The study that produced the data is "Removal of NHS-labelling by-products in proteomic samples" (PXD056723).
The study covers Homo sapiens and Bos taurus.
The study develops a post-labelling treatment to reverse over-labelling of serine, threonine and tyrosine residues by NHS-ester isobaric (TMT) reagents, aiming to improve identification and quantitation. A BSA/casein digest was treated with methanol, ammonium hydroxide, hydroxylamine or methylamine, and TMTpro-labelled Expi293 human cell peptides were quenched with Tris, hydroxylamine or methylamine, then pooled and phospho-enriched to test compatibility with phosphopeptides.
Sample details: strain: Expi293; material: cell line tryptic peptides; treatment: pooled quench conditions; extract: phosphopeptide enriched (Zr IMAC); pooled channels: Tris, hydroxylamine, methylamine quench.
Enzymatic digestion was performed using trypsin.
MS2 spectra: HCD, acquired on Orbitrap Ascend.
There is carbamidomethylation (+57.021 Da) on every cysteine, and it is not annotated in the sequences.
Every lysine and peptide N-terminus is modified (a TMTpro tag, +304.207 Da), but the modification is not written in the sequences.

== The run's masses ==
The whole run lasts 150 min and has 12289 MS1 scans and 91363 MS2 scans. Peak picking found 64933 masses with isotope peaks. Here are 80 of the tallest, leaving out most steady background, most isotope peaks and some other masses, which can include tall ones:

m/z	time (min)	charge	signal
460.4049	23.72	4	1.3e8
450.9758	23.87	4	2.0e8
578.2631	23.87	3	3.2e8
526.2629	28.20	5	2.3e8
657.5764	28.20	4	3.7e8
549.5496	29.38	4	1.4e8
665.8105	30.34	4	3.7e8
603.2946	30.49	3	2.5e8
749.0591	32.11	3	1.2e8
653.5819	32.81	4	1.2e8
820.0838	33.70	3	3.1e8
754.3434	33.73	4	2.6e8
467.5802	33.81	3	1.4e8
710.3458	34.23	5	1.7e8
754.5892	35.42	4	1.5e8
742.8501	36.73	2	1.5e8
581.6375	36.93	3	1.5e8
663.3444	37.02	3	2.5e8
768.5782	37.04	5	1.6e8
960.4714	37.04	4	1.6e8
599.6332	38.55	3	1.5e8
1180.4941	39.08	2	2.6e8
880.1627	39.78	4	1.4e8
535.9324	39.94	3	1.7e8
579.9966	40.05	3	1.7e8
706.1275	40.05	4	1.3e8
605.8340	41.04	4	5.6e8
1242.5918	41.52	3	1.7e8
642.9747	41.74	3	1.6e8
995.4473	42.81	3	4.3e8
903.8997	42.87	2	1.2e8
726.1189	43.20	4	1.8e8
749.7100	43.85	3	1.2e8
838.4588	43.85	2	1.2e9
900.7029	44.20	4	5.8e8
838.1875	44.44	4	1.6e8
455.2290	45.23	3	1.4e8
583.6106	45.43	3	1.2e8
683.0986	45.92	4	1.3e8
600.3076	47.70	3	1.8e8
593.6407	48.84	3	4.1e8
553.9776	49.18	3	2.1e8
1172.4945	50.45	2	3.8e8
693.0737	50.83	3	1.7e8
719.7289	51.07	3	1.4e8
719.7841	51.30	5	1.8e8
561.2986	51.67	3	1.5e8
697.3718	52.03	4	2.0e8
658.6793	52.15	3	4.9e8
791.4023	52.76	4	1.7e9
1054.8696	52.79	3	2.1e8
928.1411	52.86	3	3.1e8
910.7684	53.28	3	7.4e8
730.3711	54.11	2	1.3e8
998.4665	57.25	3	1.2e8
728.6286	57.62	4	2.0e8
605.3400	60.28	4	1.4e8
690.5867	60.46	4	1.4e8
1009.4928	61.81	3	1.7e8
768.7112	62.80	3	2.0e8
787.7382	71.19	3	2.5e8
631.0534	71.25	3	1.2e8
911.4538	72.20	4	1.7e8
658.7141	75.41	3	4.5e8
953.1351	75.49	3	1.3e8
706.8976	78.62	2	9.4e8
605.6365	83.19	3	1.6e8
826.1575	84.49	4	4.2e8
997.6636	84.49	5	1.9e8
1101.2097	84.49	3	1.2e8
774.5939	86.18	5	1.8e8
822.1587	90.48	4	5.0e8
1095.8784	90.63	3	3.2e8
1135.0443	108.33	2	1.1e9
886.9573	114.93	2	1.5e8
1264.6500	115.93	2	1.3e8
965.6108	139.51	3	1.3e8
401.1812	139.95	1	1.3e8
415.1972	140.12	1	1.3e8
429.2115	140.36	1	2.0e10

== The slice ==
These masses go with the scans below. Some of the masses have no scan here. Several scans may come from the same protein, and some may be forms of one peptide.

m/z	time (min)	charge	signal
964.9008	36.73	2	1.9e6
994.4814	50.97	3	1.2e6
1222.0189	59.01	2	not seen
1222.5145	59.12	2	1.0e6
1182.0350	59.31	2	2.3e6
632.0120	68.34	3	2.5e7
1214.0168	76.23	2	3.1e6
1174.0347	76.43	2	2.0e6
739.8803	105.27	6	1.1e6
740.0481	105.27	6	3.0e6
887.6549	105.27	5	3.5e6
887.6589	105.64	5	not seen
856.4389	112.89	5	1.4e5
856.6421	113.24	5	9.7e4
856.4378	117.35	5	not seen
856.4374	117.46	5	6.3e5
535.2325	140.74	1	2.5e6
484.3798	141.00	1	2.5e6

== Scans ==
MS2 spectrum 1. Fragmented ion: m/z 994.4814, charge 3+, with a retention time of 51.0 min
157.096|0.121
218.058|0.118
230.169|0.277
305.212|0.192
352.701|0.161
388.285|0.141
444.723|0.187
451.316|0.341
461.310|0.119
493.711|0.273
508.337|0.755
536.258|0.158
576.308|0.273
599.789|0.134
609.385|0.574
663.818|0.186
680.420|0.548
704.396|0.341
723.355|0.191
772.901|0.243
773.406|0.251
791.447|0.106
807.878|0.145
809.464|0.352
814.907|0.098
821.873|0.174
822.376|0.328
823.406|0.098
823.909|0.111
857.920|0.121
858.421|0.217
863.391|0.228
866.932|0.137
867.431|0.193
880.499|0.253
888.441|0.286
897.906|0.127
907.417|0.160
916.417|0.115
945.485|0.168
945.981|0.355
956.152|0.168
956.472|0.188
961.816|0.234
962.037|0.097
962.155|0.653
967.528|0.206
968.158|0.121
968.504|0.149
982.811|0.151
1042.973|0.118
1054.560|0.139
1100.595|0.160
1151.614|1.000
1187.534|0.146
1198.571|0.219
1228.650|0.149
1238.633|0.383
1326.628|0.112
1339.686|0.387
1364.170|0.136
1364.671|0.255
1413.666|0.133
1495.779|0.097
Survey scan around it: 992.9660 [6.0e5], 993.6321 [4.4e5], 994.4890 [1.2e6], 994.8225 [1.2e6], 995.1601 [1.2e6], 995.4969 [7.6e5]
Peak assignments:
- 451.316: y1
- 508.337: y2
- 609.385: y3
- 680.420: y4
- 809.464: y5
- 880.499: y6
- 967.528: y7
- 1054.560: y8
- 1151.614: y9
- 576.308: y9^2
- 1238.633: y10
- 1339.686: y11
- 1495.779: y13
- 461.310: b1
- 704.396: b3
- 352.701: b3^2
- 493.711: b5^2
- 1198.571: b7
- 599.789: b7^2
- 1326.628: b8
- 663.818: b8^2
- 821.873: b11^2
- 791.447: y5-H2O
- 773.406: b4-H3PO4
- 888.441: b5-H3PO4
- 444.723: b5-H3PO4^2
- 1100.595: b7-H3PO4
- 1228.650: b8-H3PO4
- 723.355: b10-H3PO4^2
- 823.406: b12-H3PO4^2
- 863.391: b12-H2O^2
- 866.932: b13-H3PO4^2
- 1042.973: b16-NH3^2
- 961.816: p-H3PO4^3
- 157.096: int GV
- 218.058: int CG
- 305.212: cleaved tag
- 822.376: b11^2+i
- 823.909: b12-H3PO4^2+i
- 867.431: b13-H3PO4^2+i
- 962.155: p-H3PO4^3+i
Putative IDs:
  RQDS[+79.9663]DLVQCGVTSPSSAEATGK (confidence 99%)
Source protein: Chromobox protein homolog 8 (CBX8, Q9HC52)

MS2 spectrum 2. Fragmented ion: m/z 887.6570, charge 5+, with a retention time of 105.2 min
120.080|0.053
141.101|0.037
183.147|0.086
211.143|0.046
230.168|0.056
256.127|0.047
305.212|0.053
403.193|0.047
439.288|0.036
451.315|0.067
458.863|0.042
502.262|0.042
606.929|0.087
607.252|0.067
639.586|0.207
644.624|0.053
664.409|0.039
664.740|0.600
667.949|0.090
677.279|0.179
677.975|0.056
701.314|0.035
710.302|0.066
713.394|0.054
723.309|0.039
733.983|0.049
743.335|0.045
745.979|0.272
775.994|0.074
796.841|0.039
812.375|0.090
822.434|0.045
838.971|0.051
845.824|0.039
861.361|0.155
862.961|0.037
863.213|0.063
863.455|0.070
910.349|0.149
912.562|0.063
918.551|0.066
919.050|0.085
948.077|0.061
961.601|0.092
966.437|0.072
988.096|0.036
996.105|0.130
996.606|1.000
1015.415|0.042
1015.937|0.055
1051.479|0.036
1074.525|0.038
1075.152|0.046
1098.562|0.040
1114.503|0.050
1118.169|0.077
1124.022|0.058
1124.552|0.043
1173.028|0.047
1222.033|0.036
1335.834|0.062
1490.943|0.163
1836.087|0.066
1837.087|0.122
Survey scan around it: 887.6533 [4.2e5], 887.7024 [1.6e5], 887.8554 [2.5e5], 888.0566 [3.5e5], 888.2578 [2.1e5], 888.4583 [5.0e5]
Peak assignments:
- 961.601: y6
- 1490.943: y8
- 745.979: y8^2
- 912.562: y11^2
- 948.077: y12^2
- 996.606: y13^2
- 664.740: y13^3
- 1118.169: y16^2
- 713.394: b3
- 845.824: b12^2
- 910.349: b13^2
- 639.586: b14^3
- 1015.415: b15^2
- 677.279: b15^3
- 710.302: b16^3
- 733.983: b17^3
- 1222.033: b20^2
- 988.096: y13-NH3^2
- 723.309: b11-H3PO4^2
- 796.841: b12-H3PO4^2
- 861.361: b13-H3PO4^2
- 966.437: b15-H3PO4^2
- 1051.479: b17-H3PO4^2
- 183.147: int PL-CO
- 211.143: int PL
- 256.127: int PAS
- 403.193: int PASF
- 502.262: int PASFV
- 120.080: Imm-F
- 305.212: cleaved tag
Putative IDs:
  RHDS[+79.9663]SGS[+79.9663]GHSAFEPLVASGVPASFVPKPGSLKR (confidence 15%)
  RHDSS[+79.9663]GS[+79.9663]GHSAFEPLVASGVPASFVPKPGSLKR (confidence 15%)
  RHDS[+79.9663]SGSGHS[+79.9663]AFEPLVASGVPASFVPKPGSLKR (confidence 15%)
  RHDS[+79.9663]S[+79.9663]GSGHSAFEPLVASGVPASFVPKPGSLKR (confidence 15%)
Same sequence; the site is what is uncertain.
Source protein: Nuclear envelope pore membrane protein POM 121C (POM121C, A8CG34), if the peptide is right

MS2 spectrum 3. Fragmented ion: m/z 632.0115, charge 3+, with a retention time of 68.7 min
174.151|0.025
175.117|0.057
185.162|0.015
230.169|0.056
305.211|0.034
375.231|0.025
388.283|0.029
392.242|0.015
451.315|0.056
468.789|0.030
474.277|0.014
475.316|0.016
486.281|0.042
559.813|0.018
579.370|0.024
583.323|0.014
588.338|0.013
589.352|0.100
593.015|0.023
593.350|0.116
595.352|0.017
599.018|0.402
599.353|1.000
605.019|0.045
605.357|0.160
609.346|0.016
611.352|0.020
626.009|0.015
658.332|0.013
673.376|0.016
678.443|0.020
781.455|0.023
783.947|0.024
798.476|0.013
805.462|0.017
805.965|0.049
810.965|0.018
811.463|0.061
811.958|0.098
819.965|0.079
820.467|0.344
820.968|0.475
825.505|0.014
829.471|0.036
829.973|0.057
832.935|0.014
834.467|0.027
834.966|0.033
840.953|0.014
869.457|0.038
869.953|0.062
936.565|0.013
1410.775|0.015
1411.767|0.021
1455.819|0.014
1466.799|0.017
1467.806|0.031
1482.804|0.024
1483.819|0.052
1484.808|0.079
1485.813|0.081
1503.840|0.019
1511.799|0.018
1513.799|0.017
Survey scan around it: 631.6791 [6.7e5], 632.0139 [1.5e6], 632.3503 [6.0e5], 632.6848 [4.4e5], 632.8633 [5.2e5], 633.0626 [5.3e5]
Peak assignments:
- 451.315: y1
- 579.370: y2
- 678.443: y3
- 825.505: y4
- 605.357: b3
- 658.332: b9^2
- 588.338: b3-NH3
- 798.476: b5-NH3
- 486.281: b7-H3PO4^2
- 559.813: b8-H3PO4^2
- 609.346: b9-H3PO4^2
- 673.376: b10-H3PO4^2
- 599.353: p-H3PO4^3
- 626.009: p-H2O^3
- 305.211: cleaved tag
Putative IDs:
  GSRPLSS[+79.9663]FVQK (confidence 60%)
  GSRPLS[+79.9663]SFVQK (confidence 40%)
Same sequence; the site is what is uncertain.
Source protein: Nuclear envelope pore membrane protein POM 121C (POM121C, A8CG34)

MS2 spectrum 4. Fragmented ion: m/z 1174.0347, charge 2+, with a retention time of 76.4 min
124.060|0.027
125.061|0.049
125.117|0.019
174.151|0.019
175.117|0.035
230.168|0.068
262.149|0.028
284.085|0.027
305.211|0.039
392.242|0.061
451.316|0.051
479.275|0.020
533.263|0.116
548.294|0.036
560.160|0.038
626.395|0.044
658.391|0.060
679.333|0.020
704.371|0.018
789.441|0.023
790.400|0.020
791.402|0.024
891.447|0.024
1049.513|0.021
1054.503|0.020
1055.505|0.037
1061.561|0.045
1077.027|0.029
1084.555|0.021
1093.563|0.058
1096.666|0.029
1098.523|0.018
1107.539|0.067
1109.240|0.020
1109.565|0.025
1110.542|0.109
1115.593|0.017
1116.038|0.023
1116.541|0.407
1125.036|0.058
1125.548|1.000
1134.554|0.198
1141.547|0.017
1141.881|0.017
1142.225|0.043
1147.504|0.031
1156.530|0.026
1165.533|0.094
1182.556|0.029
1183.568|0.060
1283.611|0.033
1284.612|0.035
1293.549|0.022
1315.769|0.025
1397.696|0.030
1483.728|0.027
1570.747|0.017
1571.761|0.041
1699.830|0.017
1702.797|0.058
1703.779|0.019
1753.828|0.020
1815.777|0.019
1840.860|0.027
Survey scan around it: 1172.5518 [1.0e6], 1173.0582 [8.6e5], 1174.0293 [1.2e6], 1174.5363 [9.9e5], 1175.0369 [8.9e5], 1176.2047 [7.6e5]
Peak assignments:
- 175.117: y1
- 262.149: y2
- 533.263: y5
- 790.400: y8
- 891.447: y9
- 1054.503: y10
- 1125.548: y11
- 1182.556: y12
- 1283.611: y13
- 1483.728: y15
- 1570.747: y16
- 392.242: b1
- 479.275: b2
- 1293.549: b10
- 1107.539: y11-H2O
- 548.294: b3-H3PO4
- 679.333: b4-H3PO4
- 1147.504: b8-H2O
- 1125.036: p-H3PO4^2
- 1165.533: p-NH3^2
- 305.211: cleaved tag
- 1284.612: y13+i
Putative IDs:
  SSS[+79.9663]MSSLTGAYTSGIPSSSR (confidence 85%)
  SSSMS[+79.9663]SLTGAYTSGIPSSSR (confidence 10%)
Same sequence; the site is what is uncertain.
Source protein: Nuclear envelope pore membrane protein POM 121C (POM121C, A8CG34)

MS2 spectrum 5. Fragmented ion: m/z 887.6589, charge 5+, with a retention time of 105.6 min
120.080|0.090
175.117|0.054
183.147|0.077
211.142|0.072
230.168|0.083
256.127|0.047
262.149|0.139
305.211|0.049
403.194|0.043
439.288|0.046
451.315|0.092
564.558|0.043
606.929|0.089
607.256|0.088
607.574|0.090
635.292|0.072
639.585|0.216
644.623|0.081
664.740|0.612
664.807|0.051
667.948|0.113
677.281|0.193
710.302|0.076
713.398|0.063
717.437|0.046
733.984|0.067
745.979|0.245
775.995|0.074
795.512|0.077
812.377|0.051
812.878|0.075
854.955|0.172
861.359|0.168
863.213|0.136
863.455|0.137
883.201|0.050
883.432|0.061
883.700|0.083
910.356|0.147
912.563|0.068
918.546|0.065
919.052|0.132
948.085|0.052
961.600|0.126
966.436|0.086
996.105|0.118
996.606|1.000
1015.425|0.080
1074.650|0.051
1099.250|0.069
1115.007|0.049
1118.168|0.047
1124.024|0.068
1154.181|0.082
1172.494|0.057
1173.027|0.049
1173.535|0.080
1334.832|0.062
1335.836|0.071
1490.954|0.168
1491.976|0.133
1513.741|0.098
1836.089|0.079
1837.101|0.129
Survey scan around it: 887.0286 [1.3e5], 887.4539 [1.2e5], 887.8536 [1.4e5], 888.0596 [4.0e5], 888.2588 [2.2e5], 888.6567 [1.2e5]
Peak assignments:
- 175.117: y1
- 961.600: y6
- 1490.954: y8
- 745.979: y8^2
- 795.512: y9^2
- 912.563: y11^2
- 948.085: y12^2
- 996.606: y13^2
- 664.740: y13^3
- 1074.650: y15^2
- 1118.168: y16^2
- 713.398: b3
- 910.356: b13^2
- 639.585: b14^3
- 1015.425: b15^2
- 677.281: b15^3
- 710.302: b16^3
- 733.984: b17^3
- 1172.494: b19^2
- 861.359: b13-H3PO4^2
- 966.436: b15-H3PO4^2
- 183.147: int PL-CO
- 211.142: int PL
- 256.127: int PAS
- 403.194: int PASF
- 120.080: Imm-F
- 305.211: cleaved tag
Putative IDs:
  RHDS[+79.9663]SGSGHS[+79.9663]AFEPLVASGVPASFVPKPGSLKR (confidence 15%)
  RHDS[+79.9663]SGS[+79.9663]GHSAFEPLVASGVPASFVPKPGSLKR (confidence 15%)
  RHDSS[+79.9663]GSGHS[+79.9663]AFEPLVASGVPASFVPKPGSLKR (confidence 15%)
  RHDS[+79.9663]S[+79.9663]GSGHSAFEPLVASGVPASFVPKPGSLKR (confidence 15%)
Same sequence; the site is what is uncertain.
Source protein: Nuclear envelope pore membrane protein POM 121C (POM121C, A8CG34), if the peptide is right

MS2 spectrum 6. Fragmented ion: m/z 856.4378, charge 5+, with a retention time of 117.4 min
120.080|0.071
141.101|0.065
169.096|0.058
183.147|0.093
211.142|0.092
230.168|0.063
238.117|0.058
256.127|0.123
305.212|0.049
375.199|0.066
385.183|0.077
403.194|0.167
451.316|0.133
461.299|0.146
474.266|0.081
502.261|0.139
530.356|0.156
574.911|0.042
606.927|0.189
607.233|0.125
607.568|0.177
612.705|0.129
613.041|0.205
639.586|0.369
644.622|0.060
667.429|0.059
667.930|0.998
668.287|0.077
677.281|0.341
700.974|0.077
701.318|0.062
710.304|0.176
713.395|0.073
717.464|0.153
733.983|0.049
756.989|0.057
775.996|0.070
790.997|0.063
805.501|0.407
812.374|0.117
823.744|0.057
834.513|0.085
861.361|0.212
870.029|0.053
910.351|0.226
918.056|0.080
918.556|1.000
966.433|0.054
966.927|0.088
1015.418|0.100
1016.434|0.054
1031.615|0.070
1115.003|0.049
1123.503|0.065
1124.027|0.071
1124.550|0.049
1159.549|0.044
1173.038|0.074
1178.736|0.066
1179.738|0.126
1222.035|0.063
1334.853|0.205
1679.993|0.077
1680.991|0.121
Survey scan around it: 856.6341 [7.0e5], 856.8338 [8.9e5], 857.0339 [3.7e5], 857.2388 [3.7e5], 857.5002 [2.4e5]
Peak assignments:
- 451.316: y1
- 805.501: y5
- 1334.853: y7
- 667.930: y7^2
- 717.464: y8^2
- 790.997: y9^2
- 834.513: y10^2
- 870.029: y11^2
- 918.556: y12^2
- 612.705: y12^3
- 713.395: b3
- 910.351: b13^2
- 607.233: b13^3
- 639.586: b14^3
- 1015.418: b15^2
- 677.281: b15^3
- 710.304: b16^3
- 733.983: b17^3
- 1222.035: b20^2
- 861.361: b13-H3PO4^2
- 966.433: b15-H3PO4^2
- 1123.503: b19-H3PO4^2
- 1173.038: b20-H3PO4^2
- 141.101: int PA-CO
- 169.096: int PA
- 183.147: int PL-CO
- 211.142: int PL
- 238.117: int PAS-H2O
- 256.127: int PAS
- 403.194: int PASF
- 502.261: int PASFV
- 530.356: int PK
- 120.080: Imm-F
- 305.212: cleaved tag
- 607.568: b13^3+i
- 613.041: y12^3+i
- 966.927: b15-H3PO4^2+i
Putative IDs:
  RHDSSGS[+79.9663]GHS[+79.9663]AFEPLVASGVPASFVPKPGSLK (confidence 25%)
  RHDSS[+79.9663]GSGHS[+79.9663]AFEPLVASGVPASFVPKPGSLK (confidence 15%)
  RHDSS[+79.9663]GS[+79.9663]GHSAFEPLVASGVPASFVPKPGSLK (confidence 15%)
  RHDS[+79.9663]SGSGHS[+79.9663]AFEPLVASGVPASFVPKPGSLK (confidence 15%)
Same sequence; the site is what is uncertain.
Source protein: Nuclear envelope pore membrane protein POM 121C (POM121C, A8CG34), if the peptide is right

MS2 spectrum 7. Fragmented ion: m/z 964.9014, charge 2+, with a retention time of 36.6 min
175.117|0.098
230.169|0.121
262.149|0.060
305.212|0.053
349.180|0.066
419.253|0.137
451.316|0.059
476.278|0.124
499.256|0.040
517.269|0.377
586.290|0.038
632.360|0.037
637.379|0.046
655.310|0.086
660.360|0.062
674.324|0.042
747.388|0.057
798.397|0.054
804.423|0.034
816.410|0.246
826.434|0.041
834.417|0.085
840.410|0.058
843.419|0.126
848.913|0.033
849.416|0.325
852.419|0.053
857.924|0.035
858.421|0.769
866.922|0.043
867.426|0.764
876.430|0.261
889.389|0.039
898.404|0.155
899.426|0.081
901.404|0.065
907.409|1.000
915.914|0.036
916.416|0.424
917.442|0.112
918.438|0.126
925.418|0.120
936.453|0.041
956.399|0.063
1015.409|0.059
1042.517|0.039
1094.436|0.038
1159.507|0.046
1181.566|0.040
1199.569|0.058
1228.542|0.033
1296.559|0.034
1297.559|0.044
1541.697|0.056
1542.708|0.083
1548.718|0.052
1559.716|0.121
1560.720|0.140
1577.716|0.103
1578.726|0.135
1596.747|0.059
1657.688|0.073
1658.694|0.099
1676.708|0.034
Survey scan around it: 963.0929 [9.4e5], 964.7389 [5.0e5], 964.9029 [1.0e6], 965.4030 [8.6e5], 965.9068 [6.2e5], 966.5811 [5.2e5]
Peak assignments:
- 175.117: y1
- 262.149: y2
- 349.180: y3
- 517.269: y5
- 1015.409: y9
- 419.253: b1
- 476.278: b2
- 660.360: b4
- 747.388: b5
- 499.256: y5-H2O
- 586.290: y6-H3PO4
- 917.442: y9-H3PO4
- 816.410: b6-H3PO4
- 632.360: a4
- 915.914: p-H3PO4^2
- 305.212: cleaved tag
- 918.438: y9-H3PO4+i
Putative IDs:
  NGPSSS[+79.9663]PFSS[+79.9663]PASSR (confidence 95%)
Source protein: Nuclear envelope pore membrane protein POM 121C (POM121C, A8CG34) (or a close relative)

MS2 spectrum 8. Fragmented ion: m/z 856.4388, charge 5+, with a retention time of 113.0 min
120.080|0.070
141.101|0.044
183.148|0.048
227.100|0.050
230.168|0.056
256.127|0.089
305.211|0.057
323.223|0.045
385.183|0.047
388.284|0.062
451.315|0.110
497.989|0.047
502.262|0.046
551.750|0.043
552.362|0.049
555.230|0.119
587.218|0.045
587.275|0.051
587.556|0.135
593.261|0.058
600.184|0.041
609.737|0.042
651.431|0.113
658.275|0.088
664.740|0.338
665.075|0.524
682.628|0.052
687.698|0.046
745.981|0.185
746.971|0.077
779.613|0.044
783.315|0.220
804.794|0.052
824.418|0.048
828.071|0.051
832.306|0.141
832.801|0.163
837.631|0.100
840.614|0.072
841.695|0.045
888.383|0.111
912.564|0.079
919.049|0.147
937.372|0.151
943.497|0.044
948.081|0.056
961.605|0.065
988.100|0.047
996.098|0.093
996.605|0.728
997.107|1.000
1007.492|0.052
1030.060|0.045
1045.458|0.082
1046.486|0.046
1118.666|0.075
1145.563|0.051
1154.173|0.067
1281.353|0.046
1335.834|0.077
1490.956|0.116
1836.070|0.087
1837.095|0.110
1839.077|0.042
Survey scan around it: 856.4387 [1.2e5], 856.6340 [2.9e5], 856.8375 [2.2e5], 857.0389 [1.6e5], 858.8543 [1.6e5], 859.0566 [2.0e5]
Peak assignments:
- 961.605: y6
- 1490.956: y8
- 745.981: y8^2
- 912.564: y11^2
- 948.081: y12^2
- 996.605: y13^2
- 664.740: y13^3
- 832.306: b12^2
- 587.556: b13^3
- 937.372: b14^2
- 658.275: b15^3
- 988.100: y13-NH3^2
- 609.737: b9-H3PO4^2
- 783.315: b12-H3PO4^2
- 888.383: b14-H3PO4^2
- 1045.458: b18-H3PO4^2
- 256.127: int PAS
- 502.262: int PASFV
- 120.080: Imm-F
- 305.211: cleaved tag
- 665.075: y13^3+i
- 832.801: b12^2+i
- 997.107: y13^2+i
Putative IDs:
  HDS[+79.9663]SGS[+79.9663]GHSAFEPLVASGVPASFVPKPGSLKR (confidence 20%)
  HDS[+79.9663]SGSGHS[+79.9663]AFEPLVASGVPASFVPKPGSLKR (confidence 15%)
  HDSS[+79.9663]GS[+79.9663]GHSAFEPLVASGVPASFVPKPGSLKR (confidence 15%)
  HDS[+79.9663]S[+79.9663]GSGHSAFEPLVASGVPASFVPKPGSLKR (confidence 15%)
Same sequence; the site is what is uncertain.
Source protein: Nuclear envelope pore membrane protein POM 121C (POM121C, A8CG34), if the peptide is right

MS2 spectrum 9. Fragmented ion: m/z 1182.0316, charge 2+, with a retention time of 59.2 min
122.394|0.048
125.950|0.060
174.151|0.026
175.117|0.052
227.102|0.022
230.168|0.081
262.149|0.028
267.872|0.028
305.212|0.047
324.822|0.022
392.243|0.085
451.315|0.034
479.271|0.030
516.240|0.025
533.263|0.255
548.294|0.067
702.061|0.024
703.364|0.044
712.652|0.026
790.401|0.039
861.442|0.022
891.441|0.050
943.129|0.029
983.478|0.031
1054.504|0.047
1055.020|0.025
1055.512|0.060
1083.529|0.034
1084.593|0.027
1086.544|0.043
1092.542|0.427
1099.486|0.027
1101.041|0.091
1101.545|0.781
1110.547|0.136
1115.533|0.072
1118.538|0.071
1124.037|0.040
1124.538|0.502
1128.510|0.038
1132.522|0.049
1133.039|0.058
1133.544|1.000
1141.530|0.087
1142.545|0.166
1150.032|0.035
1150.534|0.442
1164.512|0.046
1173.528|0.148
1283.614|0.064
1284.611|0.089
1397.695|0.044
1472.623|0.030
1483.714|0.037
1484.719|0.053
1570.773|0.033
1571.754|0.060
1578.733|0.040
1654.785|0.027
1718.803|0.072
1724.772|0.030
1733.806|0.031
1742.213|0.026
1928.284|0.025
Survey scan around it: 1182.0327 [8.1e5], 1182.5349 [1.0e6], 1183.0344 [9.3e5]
Compared with scan 4, this peptide measures about 15.99 Da heavier. The peaks in common include scan 4's y2, y5, y8, y9, y10, y13, y15 and y16.
Peak assignments:
- 175.117: y1
- 262.149: y2
- 533.263: y5
- 703.364: y7
- 790.401: y8
- 891.441: y9
- 1054.504: y10
- 1283.614: y13
- 1483.714: y15
- 1570.773: y16
- 392.243: b1
- 479.271: b2
- 1472.623: b11
- 516.240: y5-NH3
- 548.294: b3-H3PO4
- 1083.529: b8-H3PO4
- 1133.039: p-H3PO4^2
- 1150.032: p-CH4SO^2
- 1173.528: p-NH3^2
- 305.212: cleaved tag
- 1055.512: y10+i
- 1284.611: y13+i
- 1484.719: y15+i
Putative IDs:
  SSS[+79.9663]M[+15.9949]SSLTGAYTSGIPSSSR (confidence 85%)
  SSSM[+15.9949]S[+79.9663]SLTGAYTSGIPSSSR (confidence 10%)
Same sequence; the site is what is uncertain.
Source protein: Nuclear envelope pore membrane protein POM 121C (POM121C, A8CG34)

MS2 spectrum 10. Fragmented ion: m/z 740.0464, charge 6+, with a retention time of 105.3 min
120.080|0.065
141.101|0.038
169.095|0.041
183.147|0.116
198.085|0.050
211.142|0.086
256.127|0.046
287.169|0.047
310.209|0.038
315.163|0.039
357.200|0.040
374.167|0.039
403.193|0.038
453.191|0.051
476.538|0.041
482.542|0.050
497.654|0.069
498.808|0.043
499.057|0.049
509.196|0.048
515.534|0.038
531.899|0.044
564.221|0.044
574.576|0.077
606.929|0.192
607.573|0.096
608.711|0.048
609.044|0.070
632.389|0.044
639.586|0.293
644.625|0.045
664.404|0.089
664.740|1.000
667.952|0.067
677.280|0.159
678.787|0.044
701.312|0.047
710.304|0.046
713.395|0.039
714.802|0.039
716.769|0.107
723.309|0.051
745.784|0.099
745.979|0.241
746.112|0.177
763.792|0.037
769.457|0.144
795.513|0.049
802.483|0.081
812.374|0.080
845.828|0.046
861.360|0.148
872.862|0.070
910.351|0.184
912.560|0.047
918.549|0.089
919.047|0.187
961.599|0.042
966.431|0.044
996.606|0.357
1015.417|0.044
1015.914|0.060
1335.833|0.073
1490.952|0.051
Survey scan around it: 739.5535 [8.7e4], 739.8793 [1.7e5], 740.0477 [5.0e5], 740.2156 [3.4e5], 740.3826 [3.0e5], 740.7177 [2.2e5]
Peak assignments:
- 961.599: y6
- 1490.952: y8
- 745.979: y8^2
- 497.654: y8^3
- 795.513: y9^2
- 912.560: y11^2
- 608.711: y11^3
- 632.389: y12^3
- 996.606: y13^2
- 664.740: y13^3
- 716.769: y15^3
- 745.784: y16^3
- 769.457: y17^3
- 802.483: y18^3
- 713.395: b3
- 357.200: b3^2
- 845.828: b12^2
- 564.221: b12^3
- 910.351: b13^2
- 639.586: b14^3
- 1015.417: b15^2
- 677.280: b15^3
- 710.304: b16^3
- 723.309: b11-H3PO4^2
- 861.360: b13-H3PO4^2
- 966.431: b15-H3PO4^2
- 141.101: int PA-CO
- 169.095: int PA
- 183.147: int PL-CO
- 211.142: int PL
- 256.127: int PAS
- 310.209: int PLV
- 315.163: int VASG
- 374.167: int FEP
- 403.193: int PASF
- 120.080: Imm-F
- 609.044: y11^3+i
- 746.112: y16^3+i
- 1015.914: b15^2+i
Putative IDs:
  RHDS[+79.9663]SGS[+79.9663]GHSAFEPLVASGVPASFVPKPGSLKR selected as M+1 (confidence 15%)
  RHDSS[+79.9663]GS[+79.9663]GHSAFEPLVASGVPASFVPKPGSLKR selected as M+1 (confidence 15%)
  RHDS[+79.9663]SGSGHS[+79.9663]AFEPLVASGVPASFVPKPGSLKR selected as M+1 (confidence 15%)
  RHDSS[+79.9663]GSGHS[+79.9663]AFEPLVASGVPASFVPKPGSLKR selected as M+1 (confidence 15%)
Same sequence; the site is what is uncertain.
Source protein: Nuclear envelope pore membrane protein POM 121C (POM121C, A8CG34), if the peptide is right

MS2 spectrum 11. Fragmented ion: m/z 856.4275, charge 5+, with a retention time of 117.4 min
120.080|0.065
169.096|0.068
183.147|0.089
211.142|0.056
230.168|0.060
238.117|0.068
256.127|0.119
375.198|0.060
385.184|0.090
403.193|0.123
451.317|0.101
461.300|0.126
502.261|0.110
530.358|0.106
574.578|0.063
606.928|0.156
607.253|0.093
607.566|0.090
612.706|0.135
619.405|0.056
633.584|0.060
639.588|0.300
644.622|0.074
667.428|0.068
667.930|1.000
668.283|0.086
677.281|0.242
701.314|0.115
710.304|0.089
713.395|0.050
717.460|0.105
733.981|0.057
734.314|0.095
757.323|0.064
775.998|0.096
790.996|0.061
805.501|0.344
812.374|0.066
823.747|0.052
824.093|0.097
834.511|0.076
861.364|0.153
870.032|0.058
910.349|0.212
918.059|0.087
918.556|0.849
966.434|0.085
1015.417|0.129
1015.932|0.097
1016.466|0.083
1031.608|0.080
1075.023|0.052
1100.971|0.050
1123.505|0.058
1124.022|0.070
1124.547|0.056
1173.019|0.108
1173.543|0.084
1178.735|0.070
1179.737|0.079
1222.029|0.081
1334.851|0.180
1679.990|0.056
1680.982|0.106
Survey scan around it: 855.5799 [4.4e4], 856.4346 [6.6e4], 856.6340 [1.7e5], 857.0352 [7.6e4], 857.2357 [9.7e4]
Peak assignments:
- 451.317: y1
- 805.501: y5
- 619.405: y6^2
- 1334.851: y7
- 667.930: y7^2
- 717.460: y8^2
- 790.996: y9^2
- 834.511: y10^2
- 870.032: y11^2
- 918.556: y12^2
- 612.706: y12^3
- 713.395: b3
- 910.349: b13^2
- 639.588: b14^3
- 1015.417: b15^2
- 677.281: b15^3
- 710.304: b16^3
- 733.981: b17^3
- 1222.029: b20^2
- 1031.608: y15-NH3^2
- 861.364: b13-H3PO4^2
- 966.434: b15-H3PO4^2
- 1123.505: b19-H3PO4^2
- 169.096: int PA
- 183.147: int PL-CO
- 211.142: int PL
- 238.117: int PAS-H2O
- 256.127: int PAS
- 403.193: int PASF
- 502.261: int PASFV
- 530.358: int PK
- 120.080: Imm-F
- 734.314: b17^3+i
Putative IDs:
  RHDSSGS[+79.9663]GHS[+79.9663]AFEPLVASGVPASFVPKPGSLK (confidence 20%)
  RHDSS[+79.9663]GSGHS[+79.9663]AFEPLVASGVPASFVPKPGSLK (confidence 15%)
  RHDSS[+79.9663]GS[+79.9663]GHSAFEPLVASGVPASFVPKPGSLK (confidence 15%)
  RHDS[+79.9663]SGSGHS[+79.9663]AFEPLVASGVPASFVPKPGSLK (confidence 15%)
Same sequence; the site is what is uncertain.
Source protein: Nuclear envelope pore membrane protein POM 121C (POM121C, A8CG34), if the peptide is right

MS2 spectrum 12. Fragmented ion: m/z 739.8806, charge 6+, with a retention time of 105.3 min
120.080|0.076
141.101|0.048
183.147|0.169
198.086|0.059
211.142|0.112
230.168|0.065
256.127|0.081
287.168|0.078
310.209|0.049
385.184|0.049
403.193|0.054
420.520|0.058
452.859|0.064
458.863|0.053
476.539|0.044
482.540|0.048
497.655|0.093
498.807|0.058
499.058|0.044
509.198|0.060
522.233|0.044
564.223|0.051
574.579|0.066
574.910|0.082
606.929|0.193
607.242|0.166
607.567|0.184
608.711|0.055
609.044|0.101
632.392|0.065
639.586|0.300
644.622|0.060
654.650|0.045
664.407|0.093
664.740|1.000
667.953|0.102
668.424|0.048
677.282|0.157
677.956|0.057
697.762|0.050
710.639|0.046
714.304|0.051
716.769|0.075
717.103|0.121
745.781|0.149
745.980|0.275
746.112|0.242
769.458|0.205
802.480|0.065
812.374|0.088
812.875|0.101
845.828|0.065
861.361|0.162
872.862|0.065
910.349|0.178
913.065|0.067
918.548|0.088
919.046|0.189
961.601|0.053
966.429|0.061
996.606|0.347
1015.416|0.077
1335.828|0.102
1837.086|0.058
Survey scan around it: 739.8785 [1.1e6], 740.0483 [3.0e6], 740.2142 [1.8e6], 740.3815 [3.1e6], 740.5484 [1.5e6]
Peak assignments:
- 961.601: y6
- 745.980: y8^2
- 497.655: y8^3
- 608.711: y11^3
- 632.392: y12^3
- 996.606: y13^2
- 664.740: y13^3
- 697.762: y14^3
- 716.769: y15^3
- 745.781: y16^3
- 769.458: y17^3
- 802.480: y18^3
- 845.828: b12^2
- 564.223: b12^3
- 910.349: b13^2
- 607.242: b13^3
- 639.586: b14^3
- 1015.416: b15^2
- 677.282: b15^3
- 861.361: b13-H3PO4^2
- 966.429: b15-H3PO4^2
- 183.147: int PL-CO
- 211.142: int PL
- 256.127: int PAS
- 310.209: int PLV
- 403.193: int PASF
- 120.080: Imm-F
- 609.044: y11^3+i
- 717.103: y15^3+i
- 746.112: y16^3+i
Putative IDs:
  RHDS[+79.9663]SGSGHS[+79.9663]AFEPLVASGVPASFVPKPGSLKR (confidence 15%)
  RHDSS[+79.9663]GSGHS[+79.9663]AFEPLVASGVPASFVPKPGSLKR (confidence 15%)
  RHDS[+79.9663]SGS[+79.9663]GHSAFEPLVASGVPASFVPKPGSLKR (confidence 15%)
  RHDSS[+79.9663]GS[+79.9663]GHSAFEPLVASGVPASFVPKPGSLKR (confidence 15%)
Same sequence; the site is what is uncertain.
Source protein: Nuclear envelope pore membrane protein POM 121C (POM121C, A8CG34), if the peptide is right

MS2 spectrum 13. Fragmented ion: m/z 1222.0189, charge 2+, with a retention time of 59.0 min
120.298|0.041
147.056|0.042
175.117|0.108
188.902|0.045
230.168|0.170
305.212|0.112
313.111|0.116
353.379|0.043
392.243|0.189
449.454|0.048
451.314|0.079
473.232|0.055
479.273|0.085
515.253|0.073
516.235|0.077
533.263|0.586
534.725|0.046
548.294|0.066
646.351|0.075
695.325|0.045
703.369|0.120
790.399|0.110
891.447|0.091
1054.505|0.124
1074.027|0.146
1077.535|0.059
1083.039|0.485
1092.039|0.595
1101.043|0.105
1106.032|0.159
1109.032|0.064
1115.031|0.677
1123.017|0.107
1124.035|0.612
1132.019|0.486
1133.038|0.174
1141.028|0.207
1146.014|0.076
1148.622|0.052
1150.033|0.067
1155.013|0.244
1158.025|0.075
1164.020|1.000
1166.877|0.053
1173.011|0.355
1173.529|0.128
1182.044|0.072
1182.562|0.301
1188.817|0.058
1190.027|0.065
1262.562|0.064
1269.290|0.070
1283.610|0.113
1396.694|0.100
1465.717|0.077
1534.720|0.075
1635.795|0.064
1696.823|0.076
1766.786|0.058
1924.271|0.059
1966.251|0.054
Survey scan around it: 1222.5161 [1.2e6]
Peak assignments:
- 175.117: y1
- 533.263: y5
- 646.351: y6
- 703.369: y7
- 790.399: y8
- 891.447: y9
- 1054.505: y10
- 1182.562: y12
- 1283.610: y13
- 1396.694: y14
- 392.243: b1
- 479.273: b2
- 515.253: y5-H2O
- 516.235: y5-NH3
- 1465.717: y15-H3PO4
- 548.294: b3-H3PO4
- 695.325: b4-H3PO4
- 305.212: cleaved tag
Putative IDs:
  SSS[+79.9663]M[+15.9949]SS[+79.9663]LTGAYTSGIPSSSR (confidence 45%)
  SSSM[+15.9949]S[+79.9663]S[+79.9663]LTGAYTSGIPSSSR (confidence 35%)
  SSS[+79.9663]M[+15.9949]S[+79.9663]SLTGAYTSGIPSSSR (confidence 10%)
Same sequence; the site is what is uncertain.
Source protein: Nuclear envelope pore membrane protein POM 121C (POM121C, A8CG34)

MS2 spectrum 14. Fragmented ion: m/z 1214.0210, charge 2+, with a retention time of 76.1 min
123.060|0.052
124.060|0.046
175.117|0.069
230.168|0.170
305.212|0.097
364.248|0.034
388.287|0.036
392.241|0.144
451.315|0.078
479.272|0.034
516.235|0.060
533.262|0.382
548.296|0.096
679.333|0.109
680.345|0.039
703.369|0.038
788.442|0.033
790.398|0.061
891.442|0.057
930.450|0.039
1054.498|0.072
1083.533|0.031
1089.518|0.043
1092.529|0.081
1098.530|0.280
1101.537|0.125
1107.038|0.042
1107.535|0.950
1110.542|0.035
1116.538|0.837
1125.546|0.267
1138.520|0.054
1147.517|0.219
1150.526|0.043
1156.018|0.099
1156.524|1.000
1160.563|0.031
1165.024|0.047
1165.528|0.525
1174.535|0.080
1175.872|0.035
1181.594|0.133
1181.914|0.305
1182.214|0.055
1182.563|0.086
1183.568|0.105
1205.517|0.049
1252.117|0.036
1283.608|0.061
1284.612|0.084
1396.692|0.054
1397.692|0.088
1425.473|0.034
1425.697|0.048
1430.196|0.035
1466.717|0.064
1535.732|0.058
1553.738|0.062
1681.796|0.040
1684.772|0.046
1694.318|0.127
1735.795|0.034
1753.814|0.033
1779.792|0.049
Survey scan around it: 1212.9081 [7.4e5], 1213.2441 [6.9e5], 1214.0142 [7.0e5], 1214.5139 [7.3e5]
Peak assignments:
- 175.117: y1
- 533.262: y5
- 703.369: y7
- 790.398: y8
- 891.442: y9
- 1054.498: y10
- 1125.546: y11
- 1182.563: y12
- 1283.608: y13
- 1396.692: y14
- 392.241: b1
- 479.272: b2
- 516.235: y5-NH3
- 1107.535: y11-H2O
- 1165.528: y12-NH3
- 548.296: b3-H3PO4
- 679.333: b4-H3PO4
- 364.248: a1
- 1165.024: p-H3PO4^2
- 305.212: cleaved tag
- 1183.568: y12+i
- 1284.612: y13+i
- 1397.692: y14+i
Putative IDs:
  SSS[+79.9663]MSS[+79.9663]LTGAYTSGIPSSSR (confidence 45%)
  SSS[+79.9663]MS[+79.9663]SLTGAYTSGIPSSSR (confidence 40%)
  SSSMS[+79.9663]S[+79.9663]LTGAYTSGIPSSSR (confidence 10%)
Same sequence; the site is what is uncertain.
Source protein: Nuclear envelope pore membrane protein POM 121C (POM121C, A8CG34)

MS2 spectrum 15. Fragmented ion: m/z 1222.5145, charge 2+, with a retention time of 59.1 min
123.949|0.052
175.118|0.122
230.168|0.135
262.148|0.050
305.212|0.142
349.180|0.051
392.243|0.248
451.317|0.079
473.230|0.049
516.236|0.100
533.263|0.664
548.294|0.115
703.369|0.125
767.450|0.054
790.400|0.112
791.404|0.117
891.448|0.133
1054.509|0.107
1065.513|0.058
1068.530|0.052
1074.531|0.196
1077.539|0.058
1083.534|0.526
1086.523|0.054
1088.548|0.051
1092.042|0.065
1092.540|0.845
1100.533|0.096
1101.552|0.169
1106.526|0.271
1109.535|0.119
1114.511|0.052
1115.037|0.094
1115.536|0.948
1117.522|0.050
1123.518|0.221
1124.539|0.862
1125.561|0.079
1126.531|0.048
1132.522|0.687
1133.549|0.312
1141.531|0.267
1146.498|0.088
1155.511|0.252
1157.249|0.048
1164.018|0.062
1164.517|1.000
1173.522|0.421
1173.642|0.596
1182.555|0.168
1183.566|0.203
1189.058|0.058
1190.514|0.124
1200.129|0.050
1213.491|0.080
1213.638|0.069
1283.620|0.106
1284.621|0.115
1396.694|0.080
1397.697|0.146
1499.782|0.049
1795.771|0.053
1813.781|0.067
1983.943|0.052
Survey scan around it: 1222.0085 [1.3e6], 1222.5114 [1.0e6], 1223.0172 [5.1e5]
Peak assignments:
- 175.118: y1
- 262.148: y2
- 349.180: y3
- 533.263: y5
- 703.369: y7
- 790.400: y8
- 891.448: y9
- 1054.509: y10
- 1182.555: y12
- 1283.620: y13
- 1396.694: y14
- 392.243: b1
- 516.236: y5-NH3
- 548.294: b3-H3PO4
- 1213.491: p-NH3^2
- 305.212: cleaved tag
- 791.404: y8+i
- 1183.566: y12+i
- 1284.621: y13+i
- 1397.697: y14+i
Putative IDs:
  SSS[+79.9663]M[+15.9949]SS[+79.9663]LTGAYTSGIPSSSR selected as M+1 (confidence 25%)
  SS[+79.9663]SM[+15.9949]SS[+79.9663]LTGAYTSGIPSSSR selected as M+1 (confidence 20%)
  SSS[+79.9663]M[+15.9949]S[+79.9663]SLTGAYTSGIPSSSR selected as M+1 (confidence 20%)
  SS[+79.9663]SM[+15.9949]S[+79.9663]SLTGAYTSGIPSSSR selected as M+1 (confidence 15%)
Same sequence; the site is what is uncertain.
Source protein: Nuclear envelope pore membrane protein POM 121C (POM121C, A8CG34)

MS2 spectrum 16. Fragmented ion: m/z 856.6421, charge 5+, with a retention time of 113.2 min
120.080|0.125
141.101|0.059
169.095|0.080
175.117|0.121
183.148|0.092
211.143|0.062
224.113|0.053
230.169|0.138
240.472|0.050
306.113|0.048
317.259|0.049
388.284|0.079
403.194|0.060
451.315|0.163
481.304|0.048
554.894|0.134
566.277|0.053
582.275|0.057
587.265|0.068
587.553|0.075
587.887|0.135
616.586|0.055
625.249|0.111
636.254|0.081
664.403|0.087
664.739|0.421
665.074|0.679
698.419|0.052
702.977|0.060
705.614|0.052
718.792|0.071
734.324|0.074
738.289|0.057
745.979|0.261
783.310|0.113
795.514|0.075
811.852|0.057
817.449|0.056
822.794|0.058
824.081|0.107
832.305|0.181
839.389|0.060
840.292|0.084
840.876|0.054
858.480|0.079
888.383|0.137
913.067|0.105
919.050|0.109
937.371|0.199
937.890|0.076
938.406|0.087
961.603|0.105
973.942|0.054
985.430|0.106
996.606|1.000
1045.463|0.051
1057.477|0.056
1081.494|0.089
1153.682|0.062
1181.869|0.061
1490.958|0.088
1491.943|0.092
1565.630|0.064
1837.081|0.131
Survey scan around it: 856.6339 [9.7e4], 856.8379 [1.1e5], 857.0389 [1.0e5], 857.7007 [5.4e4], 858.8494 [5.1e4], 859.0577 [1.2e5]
Peak assignments:
- 175.117: y1
- 961.603: y6
- 481.304: y6^2
- 1490.958: y8
- 745.979: y8^2
- 795.514: y9^2
- 996.606: y13^2
- 664.739: y13^3
- 1153.682: y17^2
- 832.305: b12^2
- 587.553: b13^3
- 937.371: b14^2
- 625.249: b14^3
- 718.792: b11-H3PO4^2
- 1565.630: b12-H3PO4
- 783.310: b12-H3PO4^2
- 888.383: b14-H3PO4^2
- 1045.463: b18-H3PO4^2
- 141.101: int PA-CO
- 169.095: int PA
- 183.148: int PL-CO
- 211.143: int PL
- 403.194: int PASF
- 120.080: Imm-F
- 587.887: b13^3+i
- 665.074: y13^3+i
Putative IDs:
  HDS[+79.9663]SGSGHS[+79.9663]AFEPLVASGVPASFVPKPGSLKR selected as M+1 (confidence 20%)
  HDS[+79.9663]SGS[+79.9663]GHSAFEPLVASGVPASFVPKPGSLKR selected as M+1 (confidence 15%)
  HDSS[+79.9663]GSGHS[+79.9663]AFEPLVASGVPASFVPKPGSLKR selected as M+1 (confidence 15%)
  HDSS[+79.9663]GS[+79.9663]GHSAFEPLVASGVPASFVPKPGSLKR selected as M+1 (confidence 15%)
Same sequence; the site is what is uncertain.
Source protein: Nuclear envelope pore membrane protein POM 121C (POM121C, A8CG34), if the peptide is right

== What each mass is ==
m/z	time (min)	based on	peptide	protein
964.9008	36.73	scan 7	NGPSSS[+79.9663]PFSS[+79.9663]PASSR	POM121C (or a close relative)
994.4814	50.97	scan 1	RQDS[+79.9663]DLVQCGVTSPSSAEATGK	CBX8
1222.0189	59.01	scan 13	SSS[+79.9663]M[+15.9949]SS[+79.9663]LTGAYTSGIPSSSR (site uncertain)	POM121C
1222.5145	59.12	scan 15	SSS[+79.9663]M[+15.9949]SS[+79.9663]LTGAYTSGIPSSSR selected as M+1 (site uncertain)	POM121C
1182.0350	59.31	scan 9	SSS[+79.9663]M[+15.9949]SSLTGAYTSGIPSSSR (site uncertain)	POM121C
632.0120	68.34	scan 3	GSRPLSS[+79.9663]FVQK (site uncertain)	POM121C
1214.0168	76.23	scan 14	SSS[+79.9663]MSS[+79.9663]LTGAYTSGIPSSSR (site uncertain)	POM121C
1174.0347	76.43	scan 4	SSS[+79.9663]MSSLTGAYTSGIPSSSR (site uncertain)	POM121C
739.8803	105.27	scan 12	RHDS[+79.9663]SGSGHS[+79.9663]AFEPLVASGVPASFVPKPGSLKR (only a guess)	POM121C, if the peptide is right
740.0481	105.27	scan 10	RHDS[+79.9663]SGS[+79.9663]GHSAFEPLVASGVPASFVPKPGSLKR selected as M+1 (only a guess)	POM121C, if the peptide is right
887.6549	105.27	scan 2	RHDS[+79.9663]SGS[+79.9663]GHSAFEPLVASGVPASFVPKPGSLKR (only a guess)	POM121C, if the peptide is right
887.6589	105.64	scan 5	RHDS[+79.9663]SGSGHS[+79.9663]AFEPLVASGVPASFVPKPGSLKR (only a guess)	POM121C, if the peptide is right
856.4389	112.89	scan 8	HDS[+79.9663]SGS[+79.9663]GHSAFEPLVASGVPASFVPKPGSLKR (only a guess)	POM121C, if the peptide is right
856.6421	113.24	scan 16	HDS[+79.9663]SGSGHS[+79.9663]AFEPLVASGVPASFVPKPGSLKR selected as M+1 (only a guess)	POM121C, if the peptide is right
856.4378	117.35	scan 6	RHDSSGS[+79.9663]GHS[+79.9663]AFEPLVASGVPASFVPKPGSLK (only a guess)	POM121C, if the peptide is right
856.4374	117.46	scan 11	RHDSSGS[+79.9663]GHS[+79.9663]AFEPLVASGVPASFVPKPGSLK (only a guess)	POM121C, if the peptide is right
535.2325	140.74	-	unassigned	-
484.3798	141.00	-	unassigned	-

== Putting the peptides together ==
- Scans 3, 4, 7, 9, 13, 14 and 15: 3 peptides of Nuclear envelope pore membrane protein POM 121C (POM121C, A8CG34). These scans cover residues 75-85, 368-387 and 407-421 of its 1229 residues. 1 of the peptides could also come from a close relative. Scans 2, 5, 6, 8, 10, 11, 12 and 16 may belong here too.